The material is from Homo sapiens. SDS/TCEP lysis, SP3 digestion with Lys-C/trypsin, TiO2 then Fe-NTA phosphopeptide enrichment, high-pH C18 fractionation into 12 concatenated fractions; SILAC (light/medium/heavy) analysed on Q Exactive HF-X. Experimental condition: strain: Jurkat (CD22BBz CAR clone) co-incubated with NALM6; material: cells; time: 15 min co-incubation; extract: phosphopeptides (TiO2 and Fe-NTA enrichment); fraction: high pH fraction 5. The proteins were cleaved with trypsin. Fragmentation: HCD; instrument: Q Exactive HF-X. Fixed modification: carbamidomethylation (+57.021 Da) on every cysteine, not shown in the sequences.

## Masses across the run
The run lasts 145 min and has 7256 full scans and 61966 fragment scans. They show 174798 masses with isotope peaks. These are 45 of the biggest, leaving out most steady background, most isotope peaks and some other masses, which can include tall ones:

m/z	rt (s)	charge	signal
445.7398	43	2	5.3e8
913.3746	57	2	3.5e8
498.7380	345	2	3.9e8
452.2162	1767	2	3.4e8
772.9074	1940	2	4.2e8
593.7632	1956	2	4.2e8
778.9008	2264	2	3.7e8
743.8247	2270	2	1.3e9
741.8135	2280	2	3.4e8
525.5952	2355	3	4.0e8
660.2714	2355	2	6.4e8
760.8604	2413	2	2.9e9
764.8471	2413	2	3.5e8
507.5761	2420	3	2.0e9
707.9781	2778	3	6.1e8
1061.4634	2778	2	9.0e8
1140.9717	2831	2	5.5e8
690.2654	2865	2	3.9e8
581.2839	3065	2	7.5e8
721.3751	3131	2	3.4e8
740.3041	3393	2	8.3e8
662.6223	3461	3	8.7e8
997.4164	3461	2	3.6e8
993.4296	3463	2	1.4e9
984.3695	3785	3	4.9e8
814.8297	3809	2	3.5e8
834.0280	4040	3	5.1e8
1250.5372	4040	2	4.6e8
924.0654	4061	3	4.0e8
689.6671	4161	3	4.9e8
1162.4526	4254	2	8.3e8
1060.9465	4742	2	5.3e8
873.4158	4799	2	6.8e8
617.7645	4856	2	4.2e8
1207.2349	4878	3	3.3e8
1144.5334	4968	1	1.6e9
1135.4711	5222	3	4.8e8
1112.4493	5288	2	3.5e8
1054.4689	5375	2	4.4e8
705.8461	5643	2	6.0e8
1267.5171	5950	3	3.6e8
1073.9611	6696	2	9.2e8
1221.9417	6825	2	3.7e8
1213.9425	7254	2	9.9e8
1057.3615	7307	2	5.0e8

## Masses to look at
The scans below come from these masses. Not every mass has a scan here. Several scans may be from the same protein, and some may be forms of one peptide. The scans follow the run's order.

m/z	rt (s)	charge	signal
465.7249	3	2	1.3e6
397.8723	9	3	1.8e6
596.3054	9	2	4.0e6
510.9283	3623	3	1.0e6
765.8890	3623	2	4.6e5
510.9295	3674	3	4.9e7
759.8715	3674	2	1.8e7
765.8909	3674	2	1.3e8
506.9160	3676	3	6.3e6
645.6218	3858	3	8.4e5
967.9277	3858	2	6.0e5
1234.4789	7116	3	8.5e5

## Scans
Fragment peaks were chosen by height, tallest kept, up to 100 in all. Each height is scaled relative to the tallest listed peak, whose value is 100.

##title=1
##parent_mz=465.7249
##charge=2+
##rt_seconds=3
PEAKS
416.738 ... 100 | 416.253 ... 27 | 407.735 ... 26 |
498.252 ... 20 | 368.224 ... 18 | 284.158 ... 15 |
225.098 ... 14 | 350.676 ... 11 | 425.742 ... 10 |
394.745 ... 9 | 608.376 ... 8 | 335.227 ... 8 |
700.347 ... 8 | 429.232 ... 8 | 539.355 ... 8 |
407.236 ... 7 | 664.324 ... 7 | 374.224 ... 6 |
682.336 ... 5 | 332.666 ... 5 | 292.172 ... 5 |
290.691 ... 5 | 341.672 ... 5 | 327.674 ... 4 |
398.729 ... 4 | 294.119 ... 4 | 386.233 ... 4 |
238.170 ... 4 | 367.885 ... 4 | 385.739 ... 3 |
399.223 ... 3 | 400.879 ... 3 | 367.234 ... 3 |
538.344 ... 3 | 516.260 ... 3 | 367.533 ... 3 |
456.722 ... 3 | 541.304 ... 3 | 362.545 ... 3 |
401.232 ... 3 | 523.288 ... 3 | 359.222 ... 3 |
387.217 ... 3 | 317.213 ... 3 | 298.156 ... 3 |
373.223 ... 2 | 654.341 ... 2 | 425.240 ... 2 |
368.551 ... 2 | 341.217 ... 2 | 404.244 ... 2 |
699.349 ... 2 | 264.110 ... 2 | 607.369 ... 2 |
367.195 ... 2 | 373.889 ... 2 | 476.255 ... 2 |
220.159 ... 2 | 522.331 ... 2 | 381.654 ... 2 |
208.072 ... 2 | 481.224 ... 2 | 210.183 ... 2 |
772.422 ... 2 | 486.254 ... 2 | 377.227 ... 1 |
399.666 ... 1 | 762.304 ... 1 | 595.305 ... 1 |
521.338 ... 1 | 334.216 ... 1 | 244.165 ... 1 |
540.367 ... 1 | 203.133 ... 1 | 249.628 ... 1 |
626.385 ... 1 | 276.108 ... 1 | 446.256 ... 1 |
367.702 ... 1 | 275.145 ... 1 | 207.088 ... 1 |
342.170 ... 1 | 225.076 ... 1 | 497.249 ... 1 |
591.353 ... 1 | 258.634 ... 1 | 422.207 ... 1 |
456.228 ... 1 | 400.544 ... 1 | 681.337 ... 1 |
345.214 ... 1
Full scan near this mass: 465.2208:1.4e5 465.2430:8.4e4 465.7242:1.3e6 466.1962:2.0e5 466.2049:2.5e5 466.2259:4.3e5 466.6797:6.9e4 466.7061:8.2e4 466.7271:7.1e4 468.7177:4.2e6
Explained peaks: y2 +SK[Label:2H(4)] 238.170; y3 +P 335.227; b2 +R[Label:13C(6)]E 292.172; b3 +H 429.232; y2-H2O 220.159; y3-H2O 317.213; y4-H3PO4 404.244; y5-H3PO4 541.304; b2-NH3 275.145; b4-H3PO4 498.252; b4-H3PO4^2 249.628; b5-H3PO4 595.305; b5-H3PO4^2 298.156; b6-H3PO4 682.336; b6-H2O 762.304; b6-H3PO4^2 341.672; b6-H2O^2 381.654; a3 401.232; parent-H3PO4^2 416.738; parent-H2O^2 456.722
Top candidate: R[Label:13C(6)]EHS[Phospho]PSK[Label:2H(4)] - confident

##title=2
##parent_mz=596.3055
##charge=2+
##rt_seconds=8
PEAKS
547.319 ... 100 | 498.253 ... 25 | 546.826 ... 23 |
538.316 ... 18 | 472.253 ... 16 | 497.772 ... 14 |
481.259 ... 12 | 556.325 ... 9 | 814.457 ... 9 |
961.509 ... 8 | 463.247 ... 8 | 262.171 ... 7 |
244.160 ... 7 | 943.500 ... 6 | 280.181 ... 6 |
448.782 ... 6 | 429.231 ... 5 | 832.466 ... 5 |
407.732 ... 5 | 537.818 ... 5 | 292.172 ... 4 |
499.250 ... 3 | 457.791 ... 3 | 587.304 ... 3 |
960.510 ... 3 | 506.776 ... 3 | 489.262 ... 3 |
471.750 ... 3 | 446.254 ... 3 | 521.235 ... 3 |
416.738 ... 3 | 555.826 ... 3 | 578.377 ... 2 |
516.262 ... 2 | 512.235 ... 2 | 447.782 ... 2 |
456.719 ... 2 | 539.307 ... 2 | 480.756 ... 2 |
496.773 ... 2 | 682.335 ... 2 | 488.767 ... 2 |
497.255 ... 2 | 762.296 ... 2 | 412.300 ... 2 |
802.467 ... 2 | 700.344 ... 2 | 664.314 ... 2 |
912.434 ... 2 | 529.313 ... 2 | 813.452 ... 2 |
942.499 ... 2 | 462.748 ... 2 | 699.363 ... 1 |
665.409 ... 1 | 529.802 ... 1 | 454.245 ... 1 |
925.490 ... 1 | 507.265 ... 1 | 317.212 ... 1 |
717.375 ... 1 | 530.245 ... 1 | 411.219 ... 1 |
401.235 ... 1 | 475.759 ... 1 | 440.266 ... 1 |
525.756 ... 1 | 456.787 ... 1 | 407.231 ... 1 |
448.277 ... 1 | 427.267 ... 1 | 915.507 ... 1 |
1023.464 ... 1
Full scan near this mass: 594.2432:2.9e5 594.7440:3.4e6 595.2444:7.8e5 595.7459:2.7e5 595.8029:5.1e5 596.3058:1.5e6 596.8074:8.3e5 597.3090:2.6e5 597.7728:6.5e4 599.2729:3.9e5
Explained peaks: y2 +EK[Label:2H(4)] 280.181; y3 +K[Label:2H(4)] 412.300; b2 +R[Label:13C(6)]E 292.172; b3 +H 429.231; b7 912.434; b7^2 456.719; y2-H2O 262.171; y5-H2O 578.377; y6-H3PO4 665.409; y7-H3PO4 802.467; b3-H2O 411.219; b4-H3PO4 498.253; b6-H3PO4 682.335; b6-H2O 762.296; b7-H3PO4 814.457; b7-H3PO4^2 407.732; b8-H3PO4 943.500; b8-H2O 1023.464; b8-H3PO4^2 472.253; b8-H2O^2 512.235; a3 401.235; parent-H3PO4^2 547.319; parent-H2O^2 587.304; int. PSK[Label:2H(4)] 317.212; int. PSK[Label:2H(4)]E 446.254
Top candidate: R[Label:13C(6)]EHS[Phospho]PSK[Label:2H(4)]EK[Label:2H(4)] - possible; alternatively R[Label:13C(6)]EHSPS[Phospho]K[Label:2H(4)]EK[Label:2H(4)] - possible
Positional isomers that this scan does not fully resolve.

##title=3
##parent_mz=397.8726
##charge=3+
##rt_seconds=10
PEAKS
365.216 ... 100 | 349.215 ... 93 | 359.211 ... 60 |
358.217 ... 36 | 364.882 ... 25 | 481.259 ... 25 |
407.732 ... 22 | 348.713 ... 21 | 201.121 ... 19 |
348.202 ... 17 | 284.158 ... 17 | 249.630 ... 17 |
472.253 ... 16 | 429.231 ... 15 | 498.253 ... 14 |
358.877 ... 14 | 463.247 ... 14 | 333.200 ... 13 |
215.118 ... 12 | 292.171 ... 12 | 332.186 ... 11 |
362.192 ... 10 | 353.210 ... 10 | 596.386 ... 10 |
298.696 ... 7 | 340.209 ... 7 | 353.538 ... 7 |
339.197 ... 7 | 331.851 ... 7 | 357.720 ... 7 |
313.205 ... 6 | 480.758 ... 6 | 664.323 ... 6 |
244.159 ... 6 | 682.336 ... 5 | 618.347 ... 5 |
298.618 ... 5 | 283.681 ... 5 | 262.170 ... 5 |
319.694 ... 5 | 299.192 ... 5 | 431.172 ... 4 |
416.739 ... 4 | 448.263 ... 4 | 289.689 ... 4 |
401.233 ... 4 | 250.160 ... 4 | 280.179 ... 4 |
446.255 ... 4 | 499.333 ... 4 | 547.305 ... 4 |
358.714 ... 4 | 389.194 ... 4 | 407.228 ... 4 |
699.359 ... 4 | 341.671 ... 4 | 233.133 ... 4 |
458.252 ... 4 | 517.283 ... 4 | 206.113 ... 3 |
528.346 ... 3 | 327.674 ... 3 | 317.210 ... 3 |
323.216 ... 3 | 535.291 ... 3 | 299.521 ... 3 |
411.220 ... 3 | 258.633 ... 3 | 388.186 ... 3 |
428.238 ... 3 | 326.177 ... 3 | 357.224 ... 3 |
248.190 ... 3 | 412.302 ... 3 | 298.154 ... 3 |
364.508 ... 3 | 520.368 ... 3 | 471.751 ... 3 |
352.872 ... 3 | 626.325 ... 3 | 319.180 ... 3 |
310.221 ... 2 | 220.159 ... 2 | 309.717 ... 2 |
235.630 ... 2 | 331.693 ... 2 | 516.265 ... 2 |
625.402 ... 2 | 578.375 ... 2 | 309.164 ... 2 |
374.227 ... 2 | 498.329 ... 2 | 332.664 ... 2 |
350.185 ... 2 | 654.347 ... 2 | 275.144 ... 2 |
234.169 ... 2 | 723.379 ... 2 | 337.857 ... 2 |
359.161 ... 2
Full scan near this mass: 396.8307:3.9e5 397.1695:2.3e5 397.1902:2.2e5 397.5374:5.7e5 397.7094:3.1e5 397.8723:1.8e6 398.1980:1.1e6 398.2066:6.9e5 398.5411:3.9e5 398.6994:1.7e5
Compared with scan 1, this peptide measures about 261.16 Da heavier. The peaks in common include scan 1's b2 and b3. Moved by the same mass: that scan's y2 to 499.333 (y4 here), y3 to 596.386 (y5 here).
Explained peaks: y2 +EK[Label:2H(4)] 280.179; y3 +K[Label:2H(4)] 412.302; y4 +S 499.333; y5 +P 596.386; y5^2 298.696; b2 +R[Label:13C(6)]E 292.171; b3 +H 429.231; b3^2 215.118; b4^2 +S[Phospho] 298.618; y2-H2O 262.170; y5-H2O 578.375; y5-H2O^2 289.689; b2-NH3 275.144; b3-H2O 411.220; b3-H2O^2 206.113; b4-H3PO4 498.253; b4-H3PO4^2 249.630; b5-H3PO4^2 298.154; b6-H3PO4 682.336; b6-H3PO4^2 341.671; b7-H3PO4^2 407.732; b8-H3PO4^2 472.253; a3 401.233; parent-H3PO4^3 365.216; int. PSK[Label:2H(4)] 317.210; int. PSK[Label:2H(4)]E 446.255
Top candidate: R[Label:13C(6)]EHS[Phospho]PSK[Label:2H(4)]EK[Label:2H(4)] - confident

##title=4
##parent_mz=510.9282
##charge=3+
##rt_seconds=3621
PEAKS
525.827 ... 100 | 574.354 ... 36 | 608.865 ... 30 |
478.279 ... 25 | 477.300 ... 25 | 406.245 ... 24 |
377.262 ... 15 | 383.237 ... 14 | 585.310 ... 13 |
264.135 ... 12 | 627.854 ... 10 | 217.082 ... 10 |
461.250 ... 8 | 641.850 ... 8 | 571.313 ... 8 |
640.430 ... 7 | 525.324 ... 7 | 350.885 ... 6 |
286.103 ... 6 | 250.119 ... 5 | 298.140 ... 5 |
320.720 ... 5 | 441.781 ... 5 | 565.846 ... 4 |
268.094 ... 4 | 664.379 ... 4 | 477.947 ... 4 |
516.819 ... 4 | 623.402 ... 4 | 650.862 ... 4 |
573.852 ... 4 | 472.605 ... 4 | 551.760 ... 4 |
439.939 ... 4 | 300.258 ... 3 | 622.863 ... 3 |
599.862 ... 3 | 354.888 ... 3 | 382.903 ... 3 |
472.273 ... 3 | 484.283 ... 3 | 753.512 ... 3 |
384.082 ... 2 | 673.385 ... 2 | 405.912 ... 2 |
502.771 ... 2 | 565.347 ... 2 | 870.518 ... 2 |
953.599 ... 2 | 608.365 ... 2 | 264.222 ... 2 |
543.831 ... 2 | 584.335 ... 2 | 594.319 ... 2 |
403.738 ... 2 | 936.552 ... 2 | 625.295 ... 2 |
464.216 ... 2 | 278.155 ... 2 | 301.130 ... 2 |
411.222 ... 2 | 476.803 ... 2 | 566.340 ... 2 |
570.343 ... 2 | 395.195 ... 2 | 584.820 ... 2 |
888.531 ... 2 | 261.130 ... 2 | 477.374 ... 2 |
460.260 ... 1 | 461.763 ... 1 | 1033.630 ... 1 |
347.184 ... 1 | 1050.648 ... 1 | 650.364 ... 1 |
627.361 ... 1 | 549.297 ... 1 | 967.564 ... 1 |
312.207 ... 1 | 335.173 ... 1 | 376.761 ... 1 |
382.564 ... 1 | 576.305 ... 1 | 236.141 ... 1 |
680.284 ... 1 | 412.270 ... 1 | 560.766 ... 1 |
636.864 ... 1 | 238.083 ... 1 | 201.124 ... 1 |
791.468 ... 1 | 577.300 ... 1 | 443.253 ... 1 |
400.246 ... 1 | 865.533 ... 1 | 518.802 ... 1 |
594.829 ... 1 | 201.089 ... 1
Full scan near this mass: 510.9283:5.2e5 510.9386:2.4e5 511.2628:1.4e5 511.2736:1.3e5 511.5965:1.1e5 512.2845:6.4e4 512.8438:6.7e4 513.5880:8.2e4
Explained peaks: y5 640.430; y5^2 320.720; y6 +L 753.512; y6^2 377.262; y7^2 +E 441.781; y8 +A 953.599; y8^2 477.300; y9 +P 1050.648; y9^2 525.827; y10^2 +P 574.354; y10^3 383.237; b2 +SE 217.082; b3 +S[Phospho] 384.082; y5-NH3 623.402; y5-NH3^2 312.207; y7-NH3 865.533; y9-NH3 1033.630; y9-H2O^2 516.819; y10-H2O^2 565.347; y10-NH3^2 565.846; y11-H3PO4^2 608.865; y12-H3PO4^2 673.385; b3-H3PO4 286.103; b7-H3PO4 680.284; int. AE 201.089; int. SL 201.124; int. PAE 298.140; int. PPAE 395.195; int. PAEL 411.222
Top candidate: SES[Phospho]PPAELPSLR[Label:13C(6)]R[Label:13C(6)] - confident

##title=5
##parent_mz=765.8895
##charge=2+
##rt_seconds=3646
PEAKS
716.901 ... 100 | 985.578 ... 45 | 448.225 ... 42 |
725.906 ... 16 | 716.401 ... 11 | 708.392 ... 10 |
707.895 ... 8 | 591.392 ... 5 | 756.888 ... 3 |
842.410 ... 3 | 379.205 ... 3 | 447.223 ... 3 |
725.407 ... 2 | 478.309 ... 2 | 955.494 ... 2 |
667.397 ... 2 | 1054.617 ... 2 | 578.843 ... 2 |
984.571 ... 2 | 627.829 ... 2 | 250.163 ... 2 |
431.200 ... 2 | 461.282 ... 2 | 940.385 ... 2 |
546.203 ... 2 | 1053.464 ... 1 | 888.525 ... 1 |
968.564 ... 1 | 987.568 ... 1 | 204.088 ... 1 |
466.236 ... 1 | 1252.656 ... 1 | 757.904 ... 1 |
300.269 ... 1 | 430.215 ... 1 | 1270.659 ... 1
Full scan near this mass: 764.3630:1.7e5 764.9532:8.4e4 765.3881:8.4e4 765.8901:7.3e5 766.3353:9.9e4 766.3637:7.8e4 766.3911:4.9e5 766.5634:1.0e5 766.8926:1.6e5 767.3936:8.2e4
Explained peaks: y4 478.309; y5 +L 591.392; y8 +PAE 888.525; y9 +P 985.578; b2 +R[Label:13C(6)]S 250.163; b3 +E 379.205; b4 +S[Phospho] 546.203; b8 940.385; b9 +L 1053.464; y4-NH3 461.282; y9-NH3 968.564; y10-H3PO4 1054.617; y12-H3PO4 1270.659; b4-H3PO4 448.225; b8-H3PO4 842.410; b9-H3PO4 955.494; b12-H3PO4 1252.656; parent-H3PO4^2 716.901; parent-H2O^2 756.888
Top candidate: R[Label:13C(6)]SES[Phospho]PPAELPSLR[Label:13C(6)] - confident

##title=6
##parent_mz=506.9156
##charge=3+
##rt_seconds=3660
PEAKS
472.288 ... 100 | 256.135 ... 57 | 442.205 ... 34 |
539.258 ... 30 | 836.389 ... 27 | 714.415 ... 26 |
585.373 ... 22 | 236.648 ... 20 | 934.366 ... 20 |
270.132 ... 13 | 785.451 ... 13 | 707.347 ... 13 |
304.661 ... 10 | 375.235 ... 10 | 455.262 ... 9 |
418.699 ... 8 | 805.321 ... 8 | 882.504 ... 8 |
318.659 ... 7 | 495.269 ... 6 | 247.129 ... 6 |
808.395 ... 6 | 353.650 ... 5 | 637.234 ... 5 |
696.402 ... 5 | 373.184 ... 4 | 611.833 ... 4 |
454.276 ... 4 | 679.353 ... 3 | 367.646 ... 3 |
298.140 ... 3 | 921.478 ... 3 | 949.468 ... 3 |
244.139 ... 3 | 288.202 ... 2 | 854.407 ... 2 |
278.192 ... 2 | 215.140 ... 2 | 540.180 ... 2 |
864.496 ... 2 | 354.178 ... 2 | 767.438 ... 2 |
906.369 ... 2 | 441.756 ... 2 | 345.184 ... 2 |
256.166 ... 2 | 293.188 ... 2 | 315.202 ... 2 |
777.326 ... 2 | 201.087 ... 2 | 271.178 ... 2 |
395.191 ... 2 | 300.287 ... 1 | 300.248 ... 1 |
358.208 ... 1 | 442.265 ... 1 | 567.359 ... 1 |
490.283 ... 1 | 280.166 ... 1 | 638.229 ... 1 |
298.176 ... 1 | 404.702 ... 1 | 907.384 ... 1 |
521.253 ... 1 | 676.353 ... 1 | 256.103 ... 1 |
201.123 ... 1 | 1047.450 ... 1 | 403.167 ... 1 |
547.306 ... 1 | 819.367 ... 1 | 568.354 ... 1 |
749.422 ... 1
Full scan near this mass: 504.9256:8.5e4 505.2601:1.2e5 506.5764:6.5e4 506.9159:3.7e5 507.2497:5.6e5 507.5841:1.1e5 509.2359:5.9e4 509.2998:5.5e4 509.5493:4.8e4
Explained peaks: y2 +LR 288.202; y3 +S 375.235; y4 +P 472.288; y4^2 236.648; y5 +L 585.373; y5^2 293.188; y6 +E 714.415; y7 +A 785.451; y8 +P 882.504; y8^2 441.756; y9^2 +P 490.283; b2 +RS 244.139; b3 +E 373.184; b4 +S[Phospho] 540.180; b5 +P 637.234; b6^2 +P 367.646; b7 +A 805.321; b7^2 403.167; b8 +E 934.366; b9 +L 1047.450; y2-NH3 271.178; y3-NH3 358.208; y4-H2O 454.276; y4-NH3 455.262; y5-H2O 567.359; y6-H2O 696.402; y7-H2O 767.438; y8-H2O 864.496; b4-H3PO4 442.205; b5-H3PO4 539.258; b5-H3PO4^2 270.132; b6-H3PO4^2 318.659; b7-H3PO4 707.347; b7-H3PO4^2 354.178; b8-H3PO4 836.389; b8-H3PO4^2 418.699; b9-H3PO4 949.468; a7 777.326; a8 906.369; int. AE 201.087; int. SL 201.123; int. LPS-H2O 280.166; int. PAE 298.140; int. LPS 298.176; int. PPAE 395.191
Top candidate: RSES[Phospho]PPAELPSLR - confident

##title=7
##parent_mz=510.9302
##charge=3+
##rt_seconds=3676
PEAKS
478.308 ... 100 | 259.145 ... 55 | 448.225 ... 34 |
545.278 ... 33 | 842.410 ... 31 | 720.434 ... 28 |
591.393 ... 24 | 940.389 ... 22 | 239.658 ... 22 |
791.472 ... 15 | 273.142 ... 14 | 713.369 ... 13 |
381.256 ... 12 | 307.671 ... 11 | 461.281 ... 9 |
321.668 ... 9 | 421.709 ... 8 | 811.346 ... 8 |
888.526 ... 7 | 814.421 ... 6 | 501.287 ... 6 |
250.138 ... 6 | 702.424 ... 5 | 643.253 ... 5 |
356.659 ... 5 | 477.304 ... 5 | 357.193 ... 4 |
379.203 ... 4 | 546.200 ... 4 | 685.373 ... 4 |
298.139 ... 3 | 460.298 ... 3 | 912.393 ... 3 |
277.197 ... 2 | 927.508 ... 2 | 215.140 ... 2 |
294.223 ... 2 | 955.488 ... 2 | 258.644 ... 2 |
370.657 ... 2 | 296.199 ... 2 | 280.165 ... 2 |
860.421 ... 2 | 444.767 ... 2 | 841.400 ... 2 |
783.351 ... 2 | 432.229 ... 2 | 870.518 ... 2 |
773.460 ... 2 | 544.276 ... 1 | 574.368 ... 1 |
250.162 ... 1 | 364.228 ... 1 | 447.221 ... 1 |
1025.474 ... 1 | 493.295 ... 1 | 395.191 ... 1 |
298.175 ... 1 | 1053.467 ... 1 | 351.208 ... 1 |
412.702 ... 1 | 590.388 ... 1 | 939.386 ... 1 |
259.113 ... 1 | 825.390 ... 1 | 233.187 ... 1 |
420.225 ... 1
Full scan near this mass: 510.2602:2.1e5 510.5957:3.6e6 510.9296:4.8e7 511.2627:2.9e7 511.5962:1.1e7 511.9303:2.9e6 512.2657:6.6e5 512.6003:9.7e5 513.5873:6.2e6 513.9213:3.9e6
The same neutral mass as scan 5, in a different charge state. Recurring here: that scan's b2, b3, b4, b8, b9, y4, y5 and y8.
Explained peaks: y2 +LR[Label:13C(6)] 294.223; y3 +S 381.256; y4 +P 478.308; y4^2 239.658; y5 +L 591.393; y5^2 296.199; y6 +E 720.434; y7 +A 791.472; y8 +P 888.526; y8^2 444.767; y9^2 +P 493.295; b2 +R[Label:13C(6)]S 250.162; b3 +E 379.203; b4 +S[Phospho] 546.200; b5 +P 643.253; b6^2 +P 370.657; b7 +A 811.346; b8 +E 940.389; b9 +L 1053.467; y2-NH3 277.197; y3-NH3 364.228; y4-H2O 460.298; y4-NH3 461.281; y5-NH3 574.368; y6-H2O 702.424; y7-H2O 773.460; y8-H2O 870.518; b4-H3PO4 448.225; b5-H3PO4 545.278; b5-H3PO4^2 273.142; b6-H3PO4^2 321.668; b7-H3PO4 713.369; b8-H3PO4 842.410; b8-H3PO4^2 421.709; b9-H3PO4 955.488; a3 351.208; a7 783.351; a8 912.393; a9 1025.474; int. LPS-H2O 280.165; int. PAE 298.139; int. LPS 298.175; int. PPAE 395.191
Top candidate: R[Label:13C(6)]SES[Phospho]PPAELPSLR[Label:13C(6)] - confident

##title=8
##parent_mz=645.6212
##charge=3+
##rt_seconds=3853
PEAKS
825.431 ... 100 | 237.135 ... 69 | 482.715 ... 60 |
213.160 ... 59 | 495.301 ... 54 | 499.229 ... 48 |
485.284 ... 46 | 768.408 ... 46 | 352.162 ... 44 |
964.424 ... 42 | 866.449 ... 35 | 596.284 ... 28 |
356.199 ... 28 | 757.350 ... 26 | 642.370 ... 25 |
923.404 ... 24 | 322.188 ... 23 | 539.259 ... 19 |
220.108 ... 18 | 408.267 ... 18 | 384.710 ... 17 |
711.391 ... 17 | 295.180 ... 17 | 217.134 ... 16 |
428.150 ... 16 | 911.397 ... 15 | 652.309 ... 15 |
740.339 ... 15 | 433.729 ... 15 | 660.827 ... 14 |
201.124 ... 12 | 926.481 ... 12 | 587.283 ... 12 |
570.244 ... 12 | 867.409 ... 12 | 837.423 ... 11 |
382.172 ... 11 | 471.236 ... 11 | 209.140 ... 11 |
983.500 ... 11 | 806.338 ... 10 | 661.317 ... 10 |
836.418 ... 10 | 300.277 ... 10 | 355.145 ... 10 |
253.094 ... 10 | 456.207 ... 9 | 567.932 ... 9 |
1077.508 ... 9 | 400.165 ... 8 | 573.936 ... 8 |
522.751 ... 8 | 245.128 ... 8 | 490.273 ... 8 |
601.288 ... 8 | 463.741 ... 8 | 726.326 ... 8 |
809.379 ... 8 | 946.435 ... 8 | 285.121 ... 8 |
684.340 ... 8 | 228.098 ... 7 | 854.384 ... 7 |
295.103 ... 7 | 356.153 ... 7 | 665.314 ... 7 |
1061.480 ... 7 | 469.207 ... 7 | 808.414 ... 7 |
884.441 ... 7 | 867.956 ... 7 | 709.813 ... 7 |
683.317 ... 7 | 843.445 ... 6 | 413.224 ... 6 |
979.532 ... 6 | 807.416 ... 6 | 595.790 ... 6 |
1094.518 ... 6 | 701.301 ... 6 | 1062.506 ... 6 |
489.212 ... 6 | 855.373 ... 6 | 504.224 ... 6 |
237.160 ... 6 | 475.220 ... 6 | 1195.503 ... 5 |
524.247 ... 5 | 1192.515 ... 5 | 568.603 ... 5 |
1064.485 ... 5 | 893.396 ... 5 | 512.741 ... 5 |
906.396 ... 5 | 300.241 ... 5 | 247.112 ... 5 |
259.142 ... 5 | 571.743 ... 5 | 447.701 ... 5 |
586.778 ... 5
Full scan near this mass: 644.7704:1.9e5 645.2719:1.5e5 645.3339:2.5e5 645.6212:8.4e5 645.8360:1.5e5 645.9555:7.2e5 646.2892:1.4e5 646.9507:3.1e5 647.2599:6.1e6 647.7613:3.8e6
Explained peaks: y2 +NR[Label:13C(6)] 295.180; y3 +L 408.267; y4 +S 495.301; y5 +F 642.370; y6 +S[Phospho] 809.379; y8 +GG 923.404; y9^2 +T 512.741; y11 +NG 1195.503; b2 +VH 237.135; b3 +D 352.162; b4 +F 499.229; b5 +P 596.284; b6 +S 683.317; b7 +G 740.339; b8 +N 854.384; b9 +G 911.397; b9^2 456.207; y6-H3PO4 711.391; y6-H3PO4^2 356.199; y7-H3PO4 768.408; y7-H3PO4^2 384.710; y8-H3PO4 825.431; y8-NH3 906.396; y8-H3PO4^2 413.224; y9-H3PO4 926.481; y9-H3PO4^2 463.741; y9-NH3^2 504.224; y10-H3PO4 983.500; y14-H2O^2 709.813; b6-H2O 665.314; b9-H2O 893.396; a2 209.140; a4 471.236; int. SL 201.124; int. FP-CO 217.134; int. FP 245.128; int. HD 253.094; int. HDF 400.165
Top candidate: VHDFPSGNGTGGS[Phospho]FSLNR[Label:13C(6)] - confident

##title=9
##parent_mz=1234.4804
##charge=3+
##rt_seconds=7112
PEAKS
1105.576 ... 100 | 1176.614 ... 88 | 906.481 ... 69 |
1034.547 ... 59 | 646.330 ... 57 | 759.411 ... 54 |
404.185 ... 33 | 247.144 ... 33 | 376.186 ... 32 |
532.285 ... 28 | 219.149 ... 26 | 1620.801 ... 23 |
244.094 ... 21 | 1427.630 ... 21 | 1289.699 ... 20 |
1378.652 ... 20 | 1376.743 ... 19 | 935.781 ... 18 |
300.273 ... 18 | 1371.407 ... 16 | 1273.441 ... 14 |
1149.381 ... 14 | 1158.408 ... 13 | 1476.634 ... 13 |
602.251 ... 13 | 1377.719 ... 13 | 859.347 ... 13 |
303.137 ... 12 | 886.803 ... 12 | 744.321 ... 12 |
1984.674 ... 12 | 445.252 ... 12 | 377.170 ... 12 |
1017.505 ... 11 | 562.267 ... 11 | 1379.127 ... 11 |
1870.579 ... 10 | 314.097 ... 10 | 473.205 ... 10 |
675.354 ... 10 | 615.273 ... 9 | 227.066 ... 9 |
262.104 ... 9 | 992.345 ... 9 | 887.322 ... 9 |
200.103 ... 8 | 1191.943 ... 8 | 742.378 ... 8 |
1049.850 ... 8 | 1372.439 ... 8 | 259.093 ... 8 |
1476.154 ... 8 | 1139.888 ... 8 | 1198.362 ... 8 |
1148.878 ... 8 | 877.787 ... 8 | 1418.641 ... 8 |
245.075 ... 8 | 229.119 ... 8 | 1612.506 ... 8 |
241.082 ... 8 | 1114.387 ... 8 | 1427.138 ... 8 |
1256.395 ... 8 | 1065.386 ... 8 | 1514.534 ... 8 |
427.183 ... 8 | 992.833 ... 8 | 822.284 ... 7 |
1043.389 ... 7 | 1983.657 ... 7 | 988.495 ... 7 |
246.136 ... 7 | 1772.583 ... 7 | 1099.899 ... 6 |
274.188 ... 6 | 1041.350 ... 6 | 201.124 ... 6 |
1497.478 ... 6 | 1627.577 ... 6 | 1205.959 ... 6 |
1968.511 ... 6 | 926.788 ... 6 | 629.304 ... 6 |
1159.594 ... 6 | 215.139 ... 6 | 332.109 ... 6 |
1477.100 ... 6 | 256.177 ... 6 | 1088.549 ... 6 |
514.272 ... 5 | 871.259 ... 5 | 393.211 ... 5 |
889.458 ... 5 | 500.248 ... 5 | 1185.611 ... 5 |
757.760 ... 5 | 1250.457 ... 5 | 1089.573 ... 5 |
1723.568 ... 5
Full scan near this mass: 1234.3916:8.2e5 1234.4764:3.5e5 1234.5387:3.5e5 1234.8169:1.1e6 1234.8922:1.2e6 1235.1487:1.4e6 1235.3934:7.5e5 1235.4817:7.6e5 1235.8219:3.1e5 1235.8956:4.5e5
Explained peaks: y2 +VR 274.188; y4 +GN 445.252; y5 +S 532.285; y6 +N 646.330; y7 +L 759.411; y8 +F 906.481; y9 +Q 1034.547; y10 +A 1105.576; y11 +A 1176.614; y12 +L 1289.699; y13 +S 1376.743; y15 +DE 1620.801; b2 +VR 256.177; b4 +ED 500.248; b5 +D 615.273; b6 +E 744.321; b7 +D 859.347; b10 +S[Phospho]DD 1256.395; y5-H2O 514.272; y6-NH3 629.304; y8-NH3 889.458; y9-NH3 1017.505; y10-NH3 1088.549; y11-NH3 1159.594; b9-H3PO4 1043.389; b11-H3PO4 1273.441; b13-H3PO4 1497.478; b14-H3PO4 1612.506; b16-H3PO4 1870.579; b17-H3PO4 1983.657; b17-H3PO4^2 992.345; b18-H3PO4^2 1049.850; b20-NH3^2 1198.362; int. AQ 200.103; int. SL 201.124; int. ED-H2O 227.066; int. ID 229.119; int. EE-H2O 241.082; int. ED 245.075; int. EE 259.093; int. DES-H2O 314.097; int. DES 332.109; b17-H3PO4 M+1 1984.674
Top candidate: VREDDEDS[Phospho]DDDGS[Phospho]DEEIDESLAAQFLNSGNVR - confident

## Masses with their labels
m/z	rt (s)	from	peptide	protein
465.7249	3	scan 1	R[Label:13C(6)]EHS[Phospho]PSK[Label:2H(4)]	PRPF38B
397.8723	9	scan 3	R[Label:13C(6)]EHS[Phospho]PSK[Label:2H(4)]EK[Label:2H(4)]	PRPF38B
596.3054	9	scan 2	R[Label:13C(6)]EHS[Phospho]PSK[Label:2H(4)]EK[Label:2H(4)] (site uncertain)	PRPF38B
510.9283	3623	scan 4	SES[Phospho]PPAELPSLR[Label:13C(6)]R[Label:13C(6)]	TRIP12
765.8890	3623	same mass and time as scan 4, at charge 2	SES[Phospho]PPAELPSLR[Label:13C(6)]R[Label:13C(6)]	TRIP12
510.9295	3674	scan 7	R[Label:13C(6)]SES[Phospho]PPAELPSLR[Label:13C(6)]	TRIP12
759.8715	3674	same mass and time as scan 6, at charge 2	RSES[Phospho]PPAELPSLR	TRIP12
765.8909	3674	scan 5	R[Label:13C(6)]SES[Phospho]PPAELPSLR[Label:13C(6)]	TRIP12
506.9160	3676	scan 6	RSES[Phospho]PPAELPSLR	TRIP12
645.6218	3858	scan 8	VHDFPSGNGTGGS[Phospho]FSLNR[Label:13C(6)]	TRIP12
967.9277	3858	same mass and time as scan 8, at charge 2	VHDFPSGNGTGGS[Phospho]FSLNR[Label:13C(6)]	TRIP12
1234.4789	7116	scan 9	VREDDEDS[Phospho]DDDGS[Phospho]DEEIDESLAAQFLNSGNVR	TRIP12

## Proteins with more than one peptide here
- Scans 1, 2 and 3: 2 peptides of Pre-mRNA-splicing factor 38B (PRPF38B, Q5VTL8). These scans cover residues 488-496 of its 546 residues.
- Scans 4, 5, 6, 7, 8 and 9: 4 peptides of E3 ubiquitin-protein ligase TRIP12 (TRIP12, Q14669). These scans cover residues 309-322, 1236-1253 and 1310-1341 of its 1992 residues.